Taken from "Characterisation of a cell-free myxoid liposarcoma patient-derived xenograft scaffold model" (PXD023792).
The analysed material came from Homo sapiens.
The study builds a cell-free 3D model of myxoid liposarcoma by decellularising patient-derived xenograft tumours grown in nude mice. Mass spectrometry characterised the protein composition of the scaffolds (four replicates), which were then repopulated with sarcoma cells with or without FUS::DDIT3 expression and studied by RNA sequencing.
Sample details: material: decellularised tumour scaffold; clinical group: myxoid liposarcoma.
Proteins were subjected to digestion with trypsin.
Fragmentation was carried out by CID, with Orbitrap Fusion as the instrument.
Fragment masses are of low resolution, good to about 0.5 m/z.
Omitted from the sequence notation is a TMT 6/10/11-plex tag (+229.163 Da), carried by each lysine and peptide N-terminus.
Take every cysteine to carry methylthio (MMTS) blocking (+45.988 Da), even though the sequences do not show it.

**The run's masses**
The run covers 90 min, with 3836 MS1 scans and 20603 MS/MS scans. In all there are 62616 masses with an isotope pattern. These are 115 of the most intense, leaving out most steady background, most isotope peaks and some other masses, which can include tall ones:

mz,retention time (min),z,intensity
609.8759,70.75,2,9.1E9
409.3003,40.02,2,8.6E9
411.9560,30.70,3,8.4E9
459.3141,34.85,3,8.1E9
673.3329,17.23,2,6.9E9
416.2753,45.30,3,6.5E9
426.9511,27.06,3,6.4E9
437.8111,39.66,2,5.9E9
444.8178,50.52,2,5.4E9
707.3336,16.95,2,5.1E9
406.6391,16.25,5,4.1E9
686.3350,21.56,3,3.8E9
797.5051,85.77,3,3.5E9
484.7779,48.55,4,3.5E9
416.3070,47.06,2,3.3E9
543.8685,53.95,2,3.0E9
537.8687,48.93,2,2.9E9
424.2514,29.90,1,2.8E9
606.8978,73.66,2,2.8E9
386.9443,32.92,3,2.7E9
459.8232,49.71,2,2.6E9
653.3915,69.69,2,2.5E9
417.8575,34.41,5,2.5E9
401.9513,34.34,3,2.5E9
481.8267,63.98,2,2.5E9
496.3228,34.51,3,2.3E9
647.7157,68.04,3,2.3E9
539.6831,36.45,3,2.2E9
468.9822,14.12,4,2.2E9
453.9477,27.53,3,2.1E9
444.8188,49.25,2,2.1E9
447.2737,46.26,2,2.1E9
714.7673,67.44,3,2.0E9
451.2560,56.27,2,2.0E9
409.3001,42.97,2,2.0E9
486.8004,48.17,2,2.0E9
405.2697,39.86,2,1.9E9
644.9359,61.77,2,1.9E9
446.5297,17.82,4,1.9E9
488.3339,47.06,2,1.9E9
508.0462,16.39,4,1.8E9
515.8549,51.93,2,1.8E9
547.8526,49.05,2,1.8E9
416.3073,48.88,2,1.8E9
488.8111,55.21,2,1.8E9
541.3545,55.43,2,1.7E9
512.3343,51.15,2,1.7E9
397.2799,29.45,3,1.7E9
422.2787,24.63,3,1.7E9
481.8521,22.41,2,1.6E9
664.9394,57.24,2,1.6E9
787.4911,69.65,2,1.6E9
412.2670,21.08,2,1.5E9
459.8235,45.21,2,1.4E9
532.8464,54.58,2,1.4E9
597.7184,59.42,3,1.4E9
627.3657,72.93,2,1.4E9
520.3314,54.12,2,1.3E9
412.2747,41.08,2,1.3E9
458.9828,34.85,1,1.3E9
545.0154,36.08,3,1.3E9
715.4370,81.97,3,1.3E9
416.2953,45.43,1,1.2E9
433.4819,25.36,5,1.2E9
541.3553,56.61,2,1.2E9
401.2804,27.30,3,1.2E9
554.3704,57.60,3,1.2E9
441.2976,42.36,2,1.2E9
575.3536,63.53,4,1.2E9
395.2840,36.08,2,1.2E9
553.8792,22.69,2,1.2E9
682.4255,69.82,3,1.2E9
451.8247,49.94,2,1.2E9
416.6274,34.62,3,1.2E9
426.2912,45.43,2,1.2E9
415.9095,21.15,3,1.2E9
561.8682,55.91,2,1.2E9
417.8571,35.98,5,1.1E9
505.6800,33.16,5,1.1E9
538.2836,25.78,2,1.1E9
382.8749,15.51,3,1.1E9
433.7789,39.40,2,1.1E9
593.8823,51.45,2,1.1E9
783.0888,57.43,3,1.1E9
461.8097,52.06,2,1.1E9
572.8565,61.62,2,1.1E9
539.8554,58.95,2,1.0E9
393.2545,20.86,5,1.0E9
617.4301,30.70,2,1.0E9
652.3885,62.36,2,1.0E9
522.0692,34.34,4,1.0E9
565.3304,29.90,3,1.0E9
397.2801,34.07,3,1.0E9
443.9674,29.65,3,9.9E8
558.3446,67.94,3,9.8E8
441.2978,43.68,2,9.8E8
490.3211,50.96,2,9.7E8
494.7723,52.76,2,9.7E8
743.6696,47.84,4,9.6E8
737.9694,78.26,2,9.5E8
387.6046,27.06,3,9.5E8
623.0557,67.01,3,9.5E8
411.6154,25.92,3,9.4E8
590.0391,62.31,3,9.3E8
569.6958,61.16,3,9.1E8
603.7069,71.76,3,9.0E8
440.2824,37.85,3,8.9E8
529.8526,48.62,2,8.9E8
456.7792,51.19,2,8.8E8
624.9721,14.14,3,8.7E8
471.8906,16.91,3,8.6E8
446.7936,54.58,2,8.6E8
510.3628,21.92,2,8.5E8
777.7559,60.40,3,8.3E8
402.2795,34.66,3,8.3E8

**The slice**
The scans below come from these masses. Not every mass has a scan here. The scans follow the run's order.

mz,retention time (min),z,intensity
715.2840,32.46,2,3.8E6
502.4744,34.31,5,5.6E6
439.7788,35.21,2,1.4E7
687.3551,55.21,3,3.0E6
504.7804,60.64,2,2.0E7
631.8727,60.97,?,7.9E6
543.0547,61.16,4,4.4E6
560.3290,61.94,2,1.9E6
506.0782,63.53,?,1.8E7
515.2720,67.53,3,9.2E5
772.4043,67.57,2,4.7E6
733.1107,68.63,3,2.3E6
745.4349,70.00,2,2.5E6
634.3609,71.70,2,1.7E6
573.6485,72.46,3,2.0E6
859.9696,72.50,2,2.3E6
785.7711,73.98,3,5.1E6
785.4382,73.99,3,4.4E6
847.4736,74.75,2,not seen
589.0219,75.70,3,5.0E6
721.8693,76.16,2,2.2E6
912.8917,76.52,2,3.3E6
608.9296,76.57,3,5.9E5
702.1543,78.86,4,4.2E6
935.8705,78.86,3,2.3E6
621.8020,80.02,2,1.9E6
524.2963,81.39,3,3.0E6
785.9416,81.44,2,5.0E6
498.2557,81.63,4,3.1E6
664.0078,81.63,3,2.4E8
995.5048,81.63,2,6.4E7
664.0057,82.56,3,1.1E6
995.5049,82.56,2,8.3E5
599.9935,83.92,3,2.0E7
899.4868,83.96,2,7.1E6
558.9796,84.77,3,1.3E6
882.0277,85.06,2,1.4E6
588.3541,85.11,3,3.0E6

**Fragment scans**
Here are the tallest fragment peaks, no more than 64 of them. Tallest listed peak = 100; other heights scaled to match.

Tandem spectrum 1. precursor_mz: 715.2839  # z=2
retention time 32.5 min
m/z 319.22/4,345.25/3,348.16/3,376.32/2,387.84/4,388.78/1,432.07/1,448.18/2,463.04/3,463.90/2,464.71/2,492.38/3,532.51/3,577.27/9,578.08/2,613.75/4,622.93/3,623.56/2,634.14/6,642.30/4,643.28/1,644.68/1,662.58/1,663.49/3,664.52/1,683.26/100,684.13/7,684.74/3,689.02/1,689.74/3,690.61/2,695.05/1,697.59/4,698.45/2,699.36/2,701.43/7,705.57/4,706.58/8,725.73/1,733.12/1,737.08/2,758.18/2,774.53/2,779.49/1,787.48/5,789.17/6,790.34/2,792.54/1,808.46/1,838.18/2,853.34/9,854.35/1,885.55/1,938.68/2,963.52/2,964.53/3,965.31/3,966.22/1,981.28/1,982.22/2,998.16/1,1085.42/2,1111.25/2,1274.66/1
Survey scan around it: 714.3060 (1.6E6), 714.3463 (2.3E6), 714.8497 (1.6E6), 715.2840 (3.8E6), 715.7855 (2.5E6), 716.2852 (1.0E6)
ID: DM(ox)PCDEESGR (confidence 90%)
What each peak is:
- b_5, 853.34
- y_5, 577.27
- prec-H2O^2, 706.58
- y_3, 319.22
- b_6-H2O, 964.53
- b_1, 345.25
- b_2, 492.38
- b_7, 1111.25
- y_4, 448.18
- y_5 isotope, 578.08
- b_5 isotope, 854.35

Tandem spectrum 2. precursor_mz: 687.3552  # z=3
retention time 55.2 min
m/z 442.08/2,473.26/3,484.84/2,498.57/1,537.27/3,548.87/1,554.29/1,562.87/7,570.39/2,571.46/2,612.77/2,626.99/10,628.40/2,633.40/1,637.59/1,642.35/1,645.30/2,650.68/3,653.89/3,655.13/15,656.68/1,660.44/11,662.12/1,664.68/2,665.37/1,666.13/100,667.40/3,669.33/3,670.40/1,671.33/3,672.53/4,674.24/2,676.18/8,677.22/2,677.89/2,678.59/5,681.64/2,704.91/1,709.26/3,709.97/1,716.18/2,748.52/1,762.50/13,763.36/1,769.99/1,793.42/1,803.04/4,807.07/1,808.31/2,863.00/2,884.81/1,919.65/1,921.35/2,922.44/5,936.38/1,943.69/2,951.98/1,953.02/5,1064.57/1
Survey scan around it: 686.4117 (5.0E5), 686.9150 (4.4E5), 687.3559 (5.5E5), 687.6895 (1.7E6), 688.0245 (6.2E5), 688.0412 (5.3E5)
ID: KFCIQQVGDM(ox)TNR (confidence 99%)
What each peak is:
- y_11-H2O^2 or y_11-NH3^2, 655.13
- b_9^2, 762.50
- b_6^2, 626.99
- b_7^2, 676.18
- b_5^2, 562.87
- y_4, 537.27
- b_7-H2O^2, 667.40
- y_6, 709.26

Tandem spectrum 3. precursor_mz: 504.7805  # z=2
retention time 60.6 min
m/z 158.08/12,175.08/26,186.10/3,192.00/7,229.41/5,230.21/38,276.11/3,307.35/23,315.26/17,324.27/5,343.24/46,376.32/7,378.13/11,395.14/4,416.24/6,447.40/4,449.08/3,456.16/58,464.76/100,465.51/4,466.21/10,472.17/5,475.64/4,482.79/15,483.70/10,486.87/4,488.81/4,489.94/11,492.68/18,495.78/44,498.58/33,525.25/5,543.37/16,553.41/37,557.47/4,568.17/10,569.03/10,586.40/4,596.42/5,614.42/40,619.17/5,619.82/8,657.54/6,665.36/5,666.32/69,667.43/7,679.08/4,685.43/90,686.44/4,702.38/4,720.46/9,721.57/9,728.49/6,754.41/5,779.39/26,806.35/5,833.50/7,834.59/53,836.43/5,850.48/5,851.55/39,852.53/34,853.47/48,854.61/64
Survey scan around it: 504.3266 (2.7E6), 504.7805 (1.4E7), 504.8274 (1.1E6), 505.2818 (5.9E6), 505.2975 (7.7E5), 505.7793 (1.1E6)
ID: LLSAACR (confidence 99%)
What each peak is:
- b_5, 685.43
- y_6, 666.32
- b_6, 834.59
- b_1, 343.24
- prec-H2O^2, 495.78
- b_4, 614.42
- y_5, 553.41
- y_1, 175.08
- a_1, 315.26
- b_3, 543.37
- y_1-NH3, 158.08
- y_3-NH3, 378.13
- y_4, 466.21
- b_4-H2O, 596.42
- y_3, 395.14
- a_4, 586.40
- b_5 isotope, 686.44
- y_4-NH3, 449.08

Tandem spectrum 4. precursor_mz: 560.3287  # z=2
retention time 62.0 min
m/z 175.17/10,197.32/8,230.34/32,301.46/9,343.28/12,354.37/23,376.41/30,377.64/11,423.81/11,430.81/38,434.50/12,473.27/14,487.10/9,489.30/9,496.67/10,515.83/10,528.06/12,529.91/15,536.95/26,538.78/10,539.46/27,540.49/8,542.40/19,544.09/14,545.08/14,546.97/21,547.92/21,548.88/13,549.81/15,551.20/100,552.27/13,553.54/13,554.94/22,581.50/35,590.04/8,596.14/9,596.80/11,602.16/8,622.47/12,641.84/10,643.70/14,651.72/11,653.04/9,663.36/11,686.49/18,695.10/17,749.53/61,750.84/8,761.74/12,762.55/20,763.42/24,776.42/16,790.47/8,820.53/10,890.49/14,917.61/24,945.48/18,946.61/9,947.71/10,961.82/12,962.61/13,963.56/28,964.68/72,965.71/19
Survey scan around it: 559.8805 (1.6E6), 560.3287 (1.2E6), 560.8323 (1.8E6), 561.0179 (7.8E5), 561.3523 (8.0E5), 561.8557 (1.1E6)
ID: GFFPAPVR (confidence 40%); else anything else (confidence 60%)
What each peak is:
- prec-H2O^2, 551.20
- b_5, 749.53
- b_3, 581.50
- y_5, 539.46
- y_6, 686.49
- y_1, 175.17
- y_5 isotope, 540.49

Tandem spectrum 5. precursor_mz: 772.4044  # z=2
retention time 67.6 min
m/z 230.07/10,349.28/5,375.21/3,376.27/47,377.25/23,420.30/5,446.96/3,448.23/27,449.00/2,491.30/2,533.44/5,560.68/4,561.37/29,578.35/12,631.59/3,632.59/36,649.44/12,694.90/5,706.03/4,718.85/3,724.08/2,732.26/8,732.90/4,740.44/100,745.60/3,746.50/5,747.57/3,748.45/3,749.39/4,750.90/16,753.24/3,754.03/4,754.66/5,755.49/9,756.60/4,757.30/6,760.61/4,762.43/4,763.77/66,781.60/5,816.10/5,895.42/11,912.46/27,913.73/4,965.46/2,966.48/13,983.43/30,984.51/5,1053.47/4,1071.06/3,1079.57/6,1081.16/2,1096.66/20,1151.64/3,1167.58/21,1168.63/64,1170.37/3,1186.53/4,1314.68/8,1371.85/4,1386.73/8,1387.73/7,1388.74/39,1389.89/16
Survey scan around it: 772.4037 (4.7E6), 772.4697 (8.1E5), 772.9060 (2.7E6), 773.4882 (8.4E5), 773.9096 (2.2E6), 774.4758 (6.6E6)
ID: FALACNASDK (confidence 99%)
What each peak is:
- prec-H2O^2, 763.77
- b_9, 1168.63
- y_1, 376.27
- b_4, 632.59
- y_7, 983.43
- b_3, 561.37
- y_6, 912.46
- b_2, 448.23
- b_1, 377.25
- y_9, 1167.58
- y_8, 1096.66
- b_7, 966.48
- y_4, 649.44
- y_3, 578.35
- b_6, 895.42
- y_8-NH3, 1079.57
- a_3, 533.44
- a_2, 420.30
- a_1, 349.28
- y_7 isotope, 984.51
- b_8, 1053.47
- b_9-NH3, 1151.64
- y_7-H2O, 965.46
- y_2, 491.30

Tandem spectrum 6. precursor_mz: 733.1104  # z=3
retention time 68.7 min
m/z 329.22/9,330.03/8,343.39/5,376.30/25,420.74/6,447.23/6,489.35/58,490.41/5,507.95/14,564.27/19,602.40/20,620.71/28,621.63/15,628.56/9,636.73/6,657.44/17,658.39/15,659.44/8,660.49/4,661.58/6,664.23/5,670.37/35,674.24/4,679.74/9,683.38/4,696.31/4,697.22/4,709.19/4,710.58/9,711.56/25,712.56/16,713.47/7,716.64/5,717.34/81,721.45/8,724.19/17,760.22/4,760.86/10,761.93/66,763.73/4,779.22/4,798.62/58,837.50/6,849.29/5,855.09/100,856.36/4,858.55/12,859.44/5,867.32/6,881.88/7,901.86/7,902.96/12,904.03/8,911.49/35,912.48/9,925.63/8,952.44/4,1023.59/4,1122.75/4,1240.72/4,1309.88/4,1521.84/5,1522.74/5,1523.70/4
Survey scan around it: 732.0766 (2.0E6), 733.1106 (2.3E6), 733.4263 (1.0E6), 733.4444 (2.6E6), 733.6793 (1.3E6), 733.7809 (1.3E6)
ID: THM(ox)LTNAILVQQIIK (confidence 99%)
What each peak is:
- b_13^2, 855.09
- b_12^2, 798.62
- y_2, 489.35
- b_14^2, 911.49
- b_10^2, 670.37
- b_9^2, 620.71
- y_1, 376.30
- y_3, 602.40
- b_8^2, 564.27
- b_7^2, 507.95
- y_5, 858.55
- b_14-NH3^2 or b_14-H2O^2, 902.96
- y_5 isotope, 859.44
- y_2 isotope, 490.41
- b_9, 1240.72

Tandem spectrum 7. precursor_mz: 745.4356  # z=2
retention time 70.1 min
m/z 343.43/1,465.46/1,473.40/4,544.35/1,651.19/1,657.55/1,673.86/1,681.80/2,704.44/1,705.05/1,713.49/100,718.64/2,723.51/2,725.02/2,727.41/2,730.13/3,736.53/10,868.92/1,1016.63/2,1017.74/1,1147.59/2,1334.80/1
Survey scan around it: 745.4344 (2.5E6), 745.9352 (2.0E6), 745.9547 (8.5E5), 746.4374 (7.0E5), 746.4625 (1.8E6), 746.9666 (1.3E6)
ID: LSNLPTLISM(ox)R (confidence 90%)
What each peak is: nothing assigned

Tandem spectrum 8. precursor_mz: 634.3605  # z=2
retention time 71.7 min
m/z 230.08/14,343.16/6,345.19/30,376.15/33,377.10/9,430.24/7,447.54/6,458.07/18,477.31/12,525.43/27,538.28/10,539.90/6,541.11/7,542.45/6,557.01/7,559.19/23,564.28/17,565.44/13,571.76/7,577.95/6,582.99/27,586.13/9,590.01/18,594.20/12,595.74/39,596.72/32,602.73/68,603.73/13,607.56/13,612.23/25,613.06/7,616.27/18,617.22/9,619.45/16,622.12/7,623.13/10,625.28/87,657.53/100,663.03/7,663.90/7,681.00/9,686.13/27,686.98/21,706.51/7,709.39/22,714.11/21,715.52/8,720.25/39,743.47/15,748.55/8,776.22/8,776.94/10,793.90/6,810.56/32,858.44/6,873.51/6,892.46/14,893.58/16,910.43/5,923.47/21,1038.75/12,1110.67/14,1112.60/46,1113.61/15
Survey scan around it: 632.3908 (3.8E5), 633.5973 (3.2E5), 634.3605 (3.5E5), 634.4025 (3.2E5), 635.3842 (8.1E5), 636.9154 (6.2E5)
ID: DLTALCK (confidence 95%)
What each peak is:
- prec-H2O^2, 625.28
- y_1, 376.15
- y_5, 810.56
- b_1, 345.19
- y_2, 525.43
- b_4-H2O, 612.23
- b_3, 559.19
- y_4, 709.39
- y_6, 923.47
- b_2, 458.07
- b_5, 743.47
- b_6, 892.46
- y_1 isotope, 377.10
- a_5, 715.52
- a_2, 430.24
- b_3-H2O, 541.11
- b_4-H2O isotope, 613.06

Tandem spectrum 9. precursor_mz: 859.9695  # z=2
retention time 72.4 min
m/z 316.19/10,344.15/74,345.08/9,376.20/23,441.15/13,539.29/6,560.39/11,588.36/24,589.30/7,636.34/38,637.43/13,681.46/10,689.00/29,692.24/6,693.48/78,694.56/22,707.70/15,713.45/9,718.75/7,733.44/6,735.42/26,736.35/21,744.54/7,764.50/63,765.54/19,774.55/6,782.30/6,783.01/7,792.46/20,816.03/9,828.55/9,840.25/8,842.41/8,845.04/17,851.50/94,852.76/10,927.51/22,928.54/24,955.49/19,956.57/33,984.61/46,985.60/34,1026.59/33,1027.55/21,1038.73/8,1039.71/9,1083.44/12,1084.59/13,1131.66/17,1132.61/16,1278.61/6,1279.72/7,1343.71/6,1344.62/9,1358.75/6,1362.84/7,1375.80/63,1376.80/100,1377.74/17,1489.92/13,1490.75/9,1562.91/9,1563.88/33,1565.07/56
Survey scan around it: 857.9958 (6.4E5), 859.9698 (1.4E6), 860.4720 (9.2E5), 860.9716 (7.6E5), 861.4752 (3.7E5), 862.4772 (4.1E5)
ID: NPFFGYAGPYK (confidence 99%)
What each peak is:
- y_4, 693.48
- b_1, 344.15
- y_10, 1375.80
- y_5, 764.50
- y_7, 984.61
- y_3, 636.34
- y_7 isotope, 985.60
- b_7, 1026.59
- b_4, 735.42
- b_3, 588.36
- y_1, 376.20
- y_6, 927.51
- y_4 isotope, 694.56
- b_7 isotope, 1027.55
- b_5, 792.46
- b_6, 955.49
- y_5 isotope, 765.54
- y_8, 1131.66
- y_3 isotope, 637.43
- b_2, 441.15
- b_8, 1083.44
- a_3, 560.39
- a_1, 316.19
- b_3 isotope, 589.30
- b_5-H2O, 774.55
- y_10-NH3, 1358.75
- y_9, 1278.61
- b_10, 1343.71
- y_2, 539.29

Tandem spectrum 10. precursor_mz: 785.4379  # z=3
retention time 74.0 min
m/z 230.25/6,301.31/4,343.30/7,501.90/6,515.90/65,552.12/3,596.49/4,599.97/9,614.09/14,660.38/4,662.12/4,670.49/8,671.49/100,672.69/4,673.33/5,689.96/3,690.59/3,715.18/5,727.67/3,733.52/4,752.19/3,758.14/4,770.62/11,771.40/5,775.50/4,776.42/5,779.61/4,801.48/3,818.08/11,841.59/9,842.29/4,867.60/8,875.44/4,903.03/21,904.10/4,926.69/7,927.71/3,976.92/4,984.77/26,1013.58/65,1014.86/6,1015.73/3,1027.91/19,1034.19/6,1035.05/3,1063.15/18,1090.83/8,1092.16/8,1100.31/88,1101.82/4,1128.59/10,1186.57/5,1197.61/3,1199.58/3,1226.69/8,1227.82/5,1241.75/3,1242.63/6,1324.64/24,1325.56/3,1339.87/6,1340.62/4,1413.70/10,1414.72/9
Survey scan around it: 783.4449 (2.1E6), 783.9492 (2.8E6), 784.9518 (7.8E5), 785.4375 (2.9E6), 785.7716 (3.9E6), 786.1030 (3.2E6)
ID: ATTGLKPVDSGCVAYVLR (confidence 99%)
What each peak is:
- b_9^2, 671.49
- b_6^2, 515.90
- y_9, 1013.58
- b_15^2, 984.77
- y_12, 1324.64
- b_14^2, 903.03
- y_17^2, 1027.91
- b_8^2, 614.09
- b_12^2, 818.08
- y_10, 1128.59
- y_13^2, 841.59
- b_17^2, 1090.83
- b_13^2, 867.60
- b_8, 1226.69
- b_16^2, 1034.19
- b_5, 673.33
- b_10^2, 715.18
- b_1, 301.31
- prec-H2O^3, 779.61
- y_12 isotope, 1325.56

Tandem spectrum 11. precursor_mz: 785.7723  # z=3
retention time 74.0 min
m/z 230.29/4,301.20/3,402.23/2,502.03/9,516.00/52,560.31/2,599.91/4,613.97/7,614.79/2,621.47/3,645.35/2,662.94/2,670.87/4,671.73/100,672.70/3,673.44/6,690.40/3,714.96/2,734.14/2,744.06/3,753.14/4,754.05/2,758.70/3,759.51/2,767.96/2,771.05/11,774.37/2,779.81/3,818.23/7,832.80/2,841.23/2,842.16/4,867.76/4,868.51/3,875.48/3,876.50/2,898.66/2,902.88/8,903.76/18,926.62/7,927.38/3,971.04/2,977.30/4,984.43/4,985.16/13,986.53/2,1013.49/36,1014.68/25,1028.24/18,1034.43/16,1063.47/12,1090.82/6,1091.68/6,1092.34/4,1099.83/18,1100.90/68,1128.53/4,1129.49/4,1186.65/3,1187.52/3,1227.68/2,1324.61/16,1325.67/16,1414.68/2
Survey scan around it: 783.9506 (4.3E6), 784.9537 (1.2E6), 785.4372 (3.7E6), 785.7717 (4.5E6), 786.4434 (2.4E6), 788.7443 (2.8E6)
ID: ATTGLKPVDSGCVAYVLR with an M+1 precursor (confidence 99%)
What each peak is:
- b_9^2, 671.73
- b_6^2, 516.00
- y_9, 1013.49
- y_9 isotope, 1014.68
- a_7, 1099.83
- b_16^2, 1034.43
- y_12 isotope, 1325.67
- y_12, 1324.61
- b_14^2, 902.88
- b_12^2, 818.23
- b_17^2, 1090.82
- b_5, 673.44
- b_13^2, 867.76
- y_16^2, 977.30
- y_10, 1128.53
- b_1, 301.20
- y_5, 621.47
- b_10^2, 714.96
- b_4, 560.31
- y_11, 1227.68
- b_2, 402.23

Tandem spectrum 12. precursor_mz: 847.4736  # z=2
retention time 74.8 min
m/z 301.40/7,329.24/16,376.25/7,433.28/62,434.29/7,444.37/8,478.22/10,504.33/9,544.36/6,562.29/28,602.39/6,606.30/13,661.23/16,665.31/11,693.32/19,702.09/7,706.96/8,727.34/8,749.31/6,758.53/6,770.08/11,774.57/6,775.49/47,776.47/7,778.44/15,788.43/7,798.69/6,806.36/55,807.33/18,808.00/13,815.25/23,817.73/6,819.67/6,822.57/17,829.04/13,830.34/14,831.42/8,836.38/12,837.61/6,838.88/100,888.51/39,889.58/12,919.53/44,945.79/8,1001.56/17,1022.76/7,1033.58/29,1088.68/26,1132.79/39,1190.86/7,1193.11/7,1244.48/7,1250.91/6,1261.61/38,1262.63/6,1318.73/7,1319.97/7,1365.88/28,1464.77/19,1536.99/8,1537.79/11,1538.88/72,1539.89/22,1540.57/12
ID: VCQSLINVEGK (confidence 95%)
What each peak is:
- prec-H2O^2, 838.88
- y_2, 433.28
- b_5, 806.36
- y_5, 775.49
- b_6, 919.53
- y_6, 888.51
- b_8, 1132.79
- b_9, 1261.61
- b_7, 1033.58
- y_10, 1365.88
- y_3, 562.29
- y_8, 1088.68
- b_4, 693.32
- b_5 isotope, 807.33
- y_7, 1001.56
- b_1, 329.24
- a_5, 778.44
- b_3, 606.30
- y_6 isotope, 889.58
- a_4, 665.31
- b_2, 478.22
- y_5 isotope, 776.47
- b_9-NH3, 1244.48
- b_5-H2O, 788.43
- b_10, 1318.73
- y_1, 376.25
- y_2 isotope, 434.29
- b_9 isotope, 1262.63
- y_5-NH3, 758.53
- y_3-H2O, 544.36

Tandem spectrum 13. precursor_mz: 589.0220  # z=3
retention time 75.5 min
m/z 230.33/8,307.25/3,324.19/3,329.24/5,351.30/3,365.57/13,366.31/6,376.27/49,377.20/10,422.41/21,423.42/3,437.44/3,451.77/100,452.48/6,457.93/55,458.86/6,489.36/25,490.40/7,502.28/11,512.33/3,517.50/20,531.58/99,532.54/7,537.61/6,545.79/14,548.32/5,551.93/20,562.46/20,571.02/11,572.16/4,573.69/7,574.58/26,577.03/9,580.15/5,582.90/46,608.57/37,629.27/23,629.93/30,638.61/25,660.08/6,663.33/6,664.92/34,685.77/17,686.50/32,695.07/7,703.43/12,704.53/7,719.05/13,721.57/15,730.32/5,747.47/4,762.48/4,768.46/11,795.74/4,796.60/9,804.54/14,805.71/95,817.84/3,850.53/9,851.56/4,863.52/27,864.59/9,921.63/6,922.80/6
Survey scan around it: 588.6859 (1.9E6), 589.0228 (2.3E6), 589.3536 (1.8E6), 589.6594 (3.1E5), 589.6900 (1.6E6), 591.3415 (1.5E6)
ID: VKTDTVLILCR (confidence 99%)
What each peak is:
- b_4^2, 451.77
- b_7^2, 608.57
- b_8^2, 664.92
- b_2, 686.50
- y_7, 863.52
- b_6^2, 551.93
- b_9^2, 721.57
- y_10^2, 719.05
- b_5^2, 502.28
- y_7 isotope, 864.59
- y_5, 663.33
- b_1, 329.24
- y_6, 762.48
- y_2, 324.19

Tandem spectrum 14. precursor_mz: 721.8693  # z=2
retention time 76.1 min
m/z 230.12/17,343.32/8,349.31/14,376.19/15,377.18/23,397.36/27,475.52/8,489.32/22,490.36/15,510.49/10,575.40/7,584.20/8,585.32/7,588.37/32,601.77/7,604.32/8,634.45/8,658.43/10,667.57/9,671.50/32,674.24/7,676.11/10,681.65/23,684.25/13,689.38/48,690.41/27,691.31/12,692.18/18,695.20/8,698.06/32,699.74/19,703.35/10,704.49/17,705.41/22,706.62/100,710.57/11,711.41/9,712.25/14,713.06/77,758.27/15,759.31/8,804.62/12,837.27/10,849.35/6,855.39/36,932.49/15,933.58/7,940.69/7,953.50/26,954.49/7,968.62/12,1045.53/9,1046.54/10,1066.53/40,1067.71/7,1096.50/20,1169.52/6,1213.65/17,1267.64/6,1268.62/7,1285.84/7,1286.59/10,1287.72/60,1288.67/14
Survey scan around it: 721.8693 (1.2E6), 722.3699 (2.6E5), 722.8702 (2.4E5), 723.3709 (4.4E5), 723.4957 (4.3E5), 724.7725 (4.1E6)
ID: FLCSELQATR (confidence 99%)
What each peak is:
- prec-H2O^2, 713.06
- y_9, 1066.53
- b_5, 855.39
- y_5, 588.37
- y_8, 953.50
- b_1, 377.18
- b_7, 1096.50
- b_2, 490.36
- a_1, 349.31
- b_6, 968.62
- y_9 isotope, 1067.71
- b_9, 1268.62
- y_8 isotope, 954.49

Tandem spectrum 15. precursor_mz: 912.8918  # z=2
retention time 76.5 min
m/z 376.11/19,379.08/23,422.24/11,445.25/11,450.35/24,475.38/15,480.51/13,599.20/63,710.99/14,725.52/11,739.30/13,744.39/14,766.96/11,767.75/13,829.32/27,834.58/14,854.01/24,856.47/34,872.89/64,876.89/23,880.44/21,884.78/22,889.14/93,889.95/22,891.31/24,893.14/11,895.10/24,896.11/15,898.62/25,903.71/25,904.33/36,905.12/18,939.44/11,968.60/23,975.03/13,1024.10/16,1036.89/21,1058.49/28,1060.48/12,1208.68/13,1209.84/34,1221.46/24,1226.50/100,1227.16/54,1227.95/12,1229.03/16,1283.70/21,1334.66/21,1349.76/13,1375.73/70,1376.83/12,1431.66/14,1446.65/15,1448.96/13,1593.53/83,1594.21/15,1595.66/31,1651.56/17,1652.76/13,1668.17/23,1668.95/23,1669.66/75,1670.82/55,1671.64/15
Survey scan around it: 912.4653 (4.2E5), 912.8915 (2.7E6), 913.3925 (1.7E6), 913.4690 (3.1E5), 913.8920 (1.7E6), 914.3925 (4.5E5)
ID: CACPTNFYLGSDGR (confidence 99%)
What each peak is:
- y_11, 1226.50
- b_12, 1593.53
- y_12, 1375.73
- b_3, 599.20
- b_7, 1058.49
- prec-H2O^2, 903.71
- b_8, 1221.46
- b_2, 450.35
- b_1, 379.08
- b_9, 1334.66
- y_13, 1446.65
- y_12 isotope, 1376.83
- b_6-H2O, 893.14
- a_2, 422.24

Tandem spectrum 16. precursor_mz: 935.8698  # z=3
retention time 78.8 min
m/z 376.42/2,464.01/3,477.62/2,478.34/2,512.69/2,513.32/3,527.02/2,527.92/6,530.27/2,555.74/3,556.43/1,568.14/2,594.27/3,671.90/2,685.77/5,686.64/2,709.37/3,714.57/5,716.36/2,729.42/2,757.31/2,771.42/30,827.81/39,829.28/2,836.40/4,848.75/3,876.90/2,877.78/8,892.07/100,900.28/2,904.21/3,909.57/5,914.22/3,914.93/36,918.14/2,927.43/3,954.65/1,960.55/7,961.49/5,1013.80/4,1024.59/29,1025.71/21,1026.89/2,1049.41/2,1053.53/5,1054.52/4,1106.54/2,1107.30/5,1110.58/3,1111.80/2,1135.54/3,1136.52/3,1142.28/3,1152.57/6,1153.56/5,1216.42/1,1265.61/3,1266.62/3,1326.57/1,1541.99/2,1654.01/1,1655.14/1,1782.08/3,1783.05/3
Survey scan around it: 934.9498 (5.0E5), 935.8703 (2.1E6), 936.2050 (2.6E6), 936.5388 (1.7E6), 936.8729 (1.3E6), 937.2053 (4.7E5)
ID: KGPNVVGPYGLLQPFADAM(ox)K (confidence 99%)
What each peak is:
- b_12^2, 827.81
- b_11^2, 771.42
- y_7, 1024.59
- y_7 isotope, 1025.71
- y_8, 1152.57
- b_10^2, 714.57
- y_8 isotope, 1153.56
- y_6-H2O, 909.57
- b_6, 1053.53
- b_6 isotope, 1054.52
- b_15^2, 1013.80
- y_13^2, 848.75
- y_3, 594.27
- y_4, 709.37
- y_8-NH3, 1135.54
- y_9, 1265.61
- b_13, 1782.08
- b_13 isotope, 1783.05
- b_18^2, 1142.28
- b_7^2, 555.74
- y_6, 927.43
- y_7^2, 512.69
- y_14^2, 876.90
- b_16^2, 1049.41
- b_12, 1654.01
- b_12 isotope, 1655.14

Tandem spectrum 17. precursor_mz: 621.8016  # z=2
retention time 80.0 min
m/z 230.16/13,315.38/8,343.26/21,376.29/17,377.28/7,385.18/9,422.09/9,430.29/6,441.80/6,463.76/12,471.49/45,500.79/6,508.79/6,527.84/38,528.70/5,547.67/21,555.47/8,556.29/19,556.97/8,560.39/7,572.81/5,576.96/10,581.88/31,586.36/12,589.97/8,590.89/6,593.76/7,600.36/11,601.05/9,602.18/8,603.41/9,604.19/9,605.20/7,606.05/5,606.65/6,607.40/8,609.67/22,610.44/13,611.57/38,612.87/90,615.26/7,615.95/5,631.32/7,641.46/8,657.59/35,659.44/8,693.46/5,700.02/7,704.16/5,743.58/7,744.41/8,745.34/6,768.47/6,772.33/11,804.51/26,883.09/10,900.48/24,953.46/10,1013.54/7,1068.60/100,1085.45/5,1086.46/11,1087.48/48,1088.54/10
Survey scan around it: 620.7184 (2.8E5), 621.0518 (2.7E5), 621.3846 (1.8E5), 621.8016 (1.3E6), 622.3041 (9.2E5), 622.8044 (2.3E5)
ID: LQWFCDR (confidence 99%)
What each peak is:
- b_6, 1068.60
- prec-H2O^2, 612.87
- b_2, 471.49
- b_3, 657.59
- b_4, 804.51
- y_6, 900.48
- b_1, 343.26
- y_4, 586.36
- y_5, 772.33
- b_5, 953.46
- a_1, 315.38

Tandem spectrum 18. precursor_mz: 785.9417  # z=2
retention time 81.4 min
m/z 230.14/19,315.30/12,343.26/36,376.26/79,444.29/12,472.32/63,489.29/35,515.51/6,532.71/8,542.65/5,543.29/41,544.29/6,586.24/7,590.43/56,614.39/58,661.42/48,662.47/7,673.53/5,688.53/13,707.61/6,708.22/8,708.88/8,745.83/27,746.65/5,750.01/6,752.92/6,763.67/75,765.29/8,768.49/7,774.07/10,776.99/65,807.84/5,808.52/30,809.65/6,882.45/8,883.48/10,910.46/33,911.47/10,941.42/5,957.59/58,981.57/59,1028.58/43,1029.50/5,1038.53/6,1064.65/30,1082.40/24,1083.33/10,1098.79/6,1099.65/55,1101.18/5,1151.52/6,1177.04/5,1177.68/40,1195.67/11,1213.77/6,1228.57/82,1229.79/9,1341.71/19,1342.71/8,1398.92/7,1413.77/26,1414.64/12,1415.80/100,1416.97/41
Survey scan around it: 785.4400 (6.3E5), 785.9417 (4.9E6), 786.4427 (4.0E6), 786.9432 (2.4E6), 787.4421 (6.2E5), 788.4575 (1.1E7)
ID: IEAACFATIK (confidence 99%)
What each peak is:
- y_9, 1228.57
- y_1, 376.26
- prec-H2O^2, 776.99
- b_2, 472.32
- b_7, 981.57
- b_4, 614.39
- y_6, 957.59
- y_3, 590.43
- y_8, 1099.65
- y_4, 661.42
- y_7, 1028.58
- b_3, 543.29
- b_9-H2O, 1177.68
- b_1, 343.26
- y_2, 489.29
- b_6, 910.46
- y_5, 808.52
- b_8-H2O, 1064.65
- b_8, 1082.40
- a_1, 315.30
- a_2, 444.29
- b_9, 1195.67
- b_8 isotope, 1083.33
- b_6 isotope, 911.47
- a_6, 882.45
- y_4 isotope, 662.47
- y_5 isotope, 809.65
- b_3 isotope, 544.29
- y_7 isotope, 1029.50

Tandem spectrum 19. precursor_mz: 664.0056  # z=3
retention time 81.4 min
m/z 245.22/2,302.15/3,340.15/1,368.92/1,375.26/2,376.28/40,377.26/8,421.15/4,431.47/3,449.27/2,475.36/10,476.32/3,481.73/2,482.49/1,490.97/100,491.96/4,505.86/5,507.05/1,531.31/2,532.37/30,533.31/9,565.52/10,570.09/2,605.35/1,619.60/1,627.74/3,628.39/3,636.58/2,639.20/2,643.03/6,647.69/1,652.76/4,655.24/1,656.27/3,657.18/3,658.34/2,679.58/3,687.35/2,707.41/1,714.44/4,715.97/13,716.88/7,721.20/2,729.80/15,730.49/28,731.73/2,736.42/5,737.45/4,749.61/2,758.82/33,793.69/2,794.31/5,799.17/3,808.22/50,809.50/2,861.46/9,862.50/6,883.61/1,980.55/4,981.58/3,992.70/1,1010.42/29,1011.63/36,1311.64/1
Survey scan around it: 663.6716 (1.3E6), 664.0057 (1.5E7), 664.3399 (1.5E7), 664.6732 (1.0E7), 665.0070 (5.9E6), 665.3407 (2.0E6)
ID: VGVNDFCPM(ox)GFGVK (confidence 99%)
What each peak is:
- y_7^2, 490.97
- b_13^2, 808.22
- y_1, 376.28
- b_12^2, 758.82
- y_3, 532.37
- b_7, 1010.42
- b_11^2, 729.80
- y_2, 475.36
- y_8^2, 565.52
- b_6, 861.46
- y_3 isotope, 533.31
- y_1 isotope, 377.26
- b_6 isotope, 862.50
- y_5, 736.42
- b_7^2, 505.86
- b_5, 714.44
- y_7, 980.55
- y_2 isotope, 476.32
- b_10^2, 656.27
- y_4, 679.58
- b_9^2, 627.74
- y_7 isotope, 981.58

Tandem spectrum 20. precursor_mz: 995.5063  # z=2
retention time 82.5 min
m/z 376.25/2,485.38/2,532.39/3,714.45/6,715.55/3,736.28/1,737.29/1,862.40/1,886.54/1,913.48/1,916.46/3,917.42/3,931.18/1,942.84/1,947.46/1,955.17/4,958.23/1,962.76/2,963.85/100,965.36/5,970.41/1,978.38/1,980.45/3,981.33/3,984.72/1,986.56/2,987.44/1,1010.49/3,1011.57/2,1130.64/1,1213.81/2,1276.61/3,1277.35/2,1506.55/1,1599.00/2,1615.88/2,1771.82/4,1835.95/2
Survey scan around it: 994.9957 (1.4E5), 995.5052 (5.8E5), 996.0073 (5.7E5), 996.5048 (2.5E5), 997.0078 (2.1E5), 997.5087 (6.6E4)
The same neutral mass as scan 19, at another charge. Shared peaks include scan 19's b_5, b_7, y_1, y_3 and y_7.
ID: VGVNDFCPM(ox)GFGVK (confidence 90%)
What each peak is:
- b_5, 714.45
- y_7, 980.45
- b_7, 1010.49
- y_9, 1276.61
- y_3, 532.39
- b_5 isotope, 715.55
- b_7 isotope, 1011.57
- prec-H2O^2, 986.56
- b_3, 485.38
- y_1, 376.25

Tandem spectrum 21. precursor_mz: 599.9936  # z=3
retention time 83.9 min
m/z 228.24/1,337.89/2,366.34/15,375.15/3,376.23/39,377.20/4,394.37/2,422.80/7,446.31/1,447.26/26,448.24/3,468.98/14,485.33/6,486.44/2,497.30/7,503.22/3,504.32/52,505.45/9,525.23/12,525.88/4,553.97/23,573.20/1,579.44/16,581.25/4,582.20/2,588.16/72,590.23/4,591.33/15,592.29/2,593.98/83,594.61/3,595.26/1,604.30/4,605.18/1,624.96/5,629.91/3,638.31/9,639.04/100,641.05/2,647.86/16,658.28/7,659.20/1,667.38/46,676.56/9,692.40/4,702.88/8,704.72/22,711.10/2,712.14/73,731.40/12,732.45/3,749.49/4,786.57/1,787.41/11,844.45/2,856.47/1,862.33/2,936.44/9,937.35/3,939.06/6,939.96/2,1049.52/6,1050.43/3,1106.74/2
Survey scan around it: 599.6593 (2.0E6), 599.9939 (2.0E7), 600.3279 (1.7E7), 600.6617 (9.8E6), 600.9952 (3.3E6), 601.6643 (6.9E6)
ID: EPLAFCLGTSGAK (confidence 99%)
What each peak is:
- b_10-H2O^2, 639.04
- prec-H2O^3, 593.98
- b_12^2, 712.14
- y_3, 504.32
- b_11-H2O^2, 667.38
- y_1, 376.23
- y_2, 447.26
- b_8^2, 553.97
- b_10^2, 647.86
- y_6-H2O^2, 366.34
- y_4, 591.33
- b_6^2, 468.98
- b_7^2, 525.23
- y_6-H2O, 731.40
- b_5, 787.41
- b_11^2, 676.56
- b_6, 936.44
- y_3 isotope, 505.45
- b_12-H2O^2, 702.88
- y_7-H2O^2, 422.80
- y_8-H2O^2, 497.30
- b_7, 1049.52
- y_6, 749.49
- b_9^2, 604.30
- y_1 isotope, 377.20
- y_5, 692.40
- b_6 isotope, 937.35
- y_2 isotope, 448.24
- b_7 isotope, 1050.43
- y_6-H2O isotope, 732.45
- y_6^2, 375.15
- y_4 isotope, 592.29
- y_7-H2O, 844.45

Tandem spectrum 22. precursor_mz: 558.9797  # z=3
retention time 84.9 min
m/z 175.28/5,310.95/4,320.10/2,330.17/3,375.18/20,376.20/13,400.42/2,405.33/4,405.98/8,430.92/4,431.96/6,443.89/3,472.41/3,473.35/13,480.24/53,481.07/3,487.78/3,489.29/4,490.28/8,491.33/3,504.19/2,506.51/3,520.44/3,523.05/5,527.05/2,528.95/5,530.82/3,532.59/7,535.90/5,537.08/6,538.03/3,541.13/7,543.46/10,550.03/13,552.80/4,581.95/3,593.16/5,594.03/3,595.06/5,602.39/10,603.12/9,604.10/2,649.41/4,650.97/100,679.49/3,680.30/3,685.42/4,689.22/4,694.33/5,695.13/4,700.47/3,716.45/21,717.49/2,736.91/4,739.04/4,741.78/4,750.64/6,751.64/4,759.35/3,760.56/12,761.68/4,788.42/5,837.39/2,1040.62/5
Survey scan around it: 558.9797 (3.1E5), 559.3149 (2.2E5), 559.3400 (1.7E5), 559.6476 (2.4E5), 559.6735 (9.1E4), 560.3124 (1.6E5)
ID: VRPCIDLIDSLR (confidence 99%)
What each peak is:
- b_9^2, 650.97
- b_6^2, 480.24
- y_6, 716.45
- y_3, 375.18
- y_5, 603.12
- y_4, 490.28
- b_10^2, 694.33
- y_4 isotope, 491.33
- y_5 isotope, 604.10
- y_6 isotope, 717.49

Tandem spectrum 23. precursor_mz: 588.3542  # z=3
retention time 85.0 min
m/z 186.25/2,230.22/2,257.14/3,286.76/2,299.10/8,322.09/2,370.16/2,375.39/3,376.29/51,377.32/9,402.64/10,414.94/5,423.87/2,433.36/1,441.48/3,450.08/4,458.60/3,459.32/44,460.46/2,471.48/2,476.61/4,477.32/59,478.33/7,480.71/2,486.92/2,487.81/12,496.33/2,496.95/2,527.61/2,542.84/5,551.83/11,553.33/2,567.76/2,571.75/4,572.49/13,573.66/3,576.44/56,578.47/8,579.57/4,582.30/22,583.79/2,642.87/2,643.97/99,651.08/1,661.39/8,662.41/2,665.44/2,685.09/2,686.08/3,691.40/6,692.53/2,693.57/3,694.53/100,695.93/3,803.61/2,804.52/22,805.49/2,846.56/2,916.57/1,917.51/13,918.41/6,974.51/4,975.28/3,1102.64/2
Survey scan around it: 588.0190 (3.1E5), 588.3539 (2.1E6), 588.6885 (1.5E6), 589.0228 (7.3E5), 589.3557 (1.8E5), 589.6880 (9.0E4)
ID: AFENLLGQALTK (confidence 99%)
What each peak is:
- b_11^2, 694.53
- b_10^2, 643.97
- y_2, 477.32
- y_1, 376.29
- b_6^2, 459.32
- b_5, 804.52
- prec-H2O^3, 582.30
- b_6, 917.51
- y_3-H2O, 572.49
- b_7^2, 487.81
- b_8^2, 551.83
- b_5^2, 402.64
- y_1 isotope, 377.32
- y_4, 661.39
- b_9-H2O^2, 578.47
- y_2 isotope, 478.33
- b_6 isotope, 918.41
- b_4, 691.40
- b_8-H2O^2, 542.84
- y_6-H2O^2, 414.94
- b_7, 974.51
- y_3-H2O isotope, 573.66
- b_5 isotope, 805.49
- y_6, 846.56
- y_4 isotope, 662.41
- b_4 isotope, 692.53
- b_8, 1102.64

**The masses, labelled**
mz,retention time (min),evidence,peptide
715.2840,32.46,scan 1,DM(ox)PCDEESGR
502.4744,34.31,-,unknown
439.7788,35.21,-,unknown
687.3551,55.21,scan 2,KFCIQQVGDM(ox)TNR
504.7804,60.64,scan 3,LLSAACR
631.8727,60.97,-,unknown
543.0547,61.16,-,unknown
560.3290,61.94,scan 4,GFFPAPVR (only a guess)
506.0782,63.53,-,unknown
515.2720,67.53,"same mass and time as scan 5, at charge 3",FALACNASDK
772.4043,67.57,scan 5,FALACNASDK
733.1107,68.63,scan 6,THM(ox)LTNAILVQQIIK
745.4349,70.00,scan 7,LSNLPTLISM(ox)R
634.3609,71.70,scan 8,DLTALCK
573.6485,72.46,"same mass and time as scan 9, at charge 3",NPFFGYAGPYK
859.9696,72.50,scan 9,NPFFGYAGPYK
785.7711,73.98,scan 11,ATTGLKPVDSGCVAYVLR with an M+1 precursor
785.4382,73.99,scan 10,ATTGLKPVDSGCVAYVLR
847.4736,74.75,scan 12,VCQSLINVEGK
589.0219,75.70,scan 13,VKTDTVLILCR
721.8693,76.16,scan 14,FLCSELQATR
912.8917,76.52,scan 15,CACPTNFYLGSDGR
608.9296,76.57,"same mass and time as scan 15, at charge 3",CACPTNFYLGSDGR
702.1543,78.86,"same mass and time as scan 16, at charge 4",KGPNVVGPYGLLQPFADAM(ox)K
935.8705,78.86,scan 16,KGPNVVGPYGLLQPFADAM(ox)K
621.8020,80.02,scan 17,LQWFCDR
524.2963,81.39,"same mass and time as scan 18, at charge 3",IEAACFATIK
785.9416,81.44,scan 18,IEAACFATIK
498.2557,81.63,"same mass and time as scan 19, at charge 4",VGVNDFCPM(ox)GFGVK
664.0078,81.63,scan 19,VGVNDFCPM(ox)GFGVK
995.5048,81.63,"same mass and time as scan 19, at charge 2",VGVNDFCPM(ox)GFGVK
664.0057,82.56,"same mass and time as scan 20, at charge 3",VGVNDFCPM(ox)GFGVK
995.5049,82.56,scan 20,VGVNDFCPM(ox)GFGVK
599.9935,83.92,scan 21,EPLAFCLGTSGAK
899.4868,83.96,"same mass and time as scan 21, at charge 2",EPLAFCLGTSGAK
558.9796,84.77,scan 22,VRPCIDLIDSLR
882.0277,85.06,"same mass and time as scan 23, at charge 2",AFENLLGQALTK
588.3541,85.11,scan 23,AFENLLGQALTK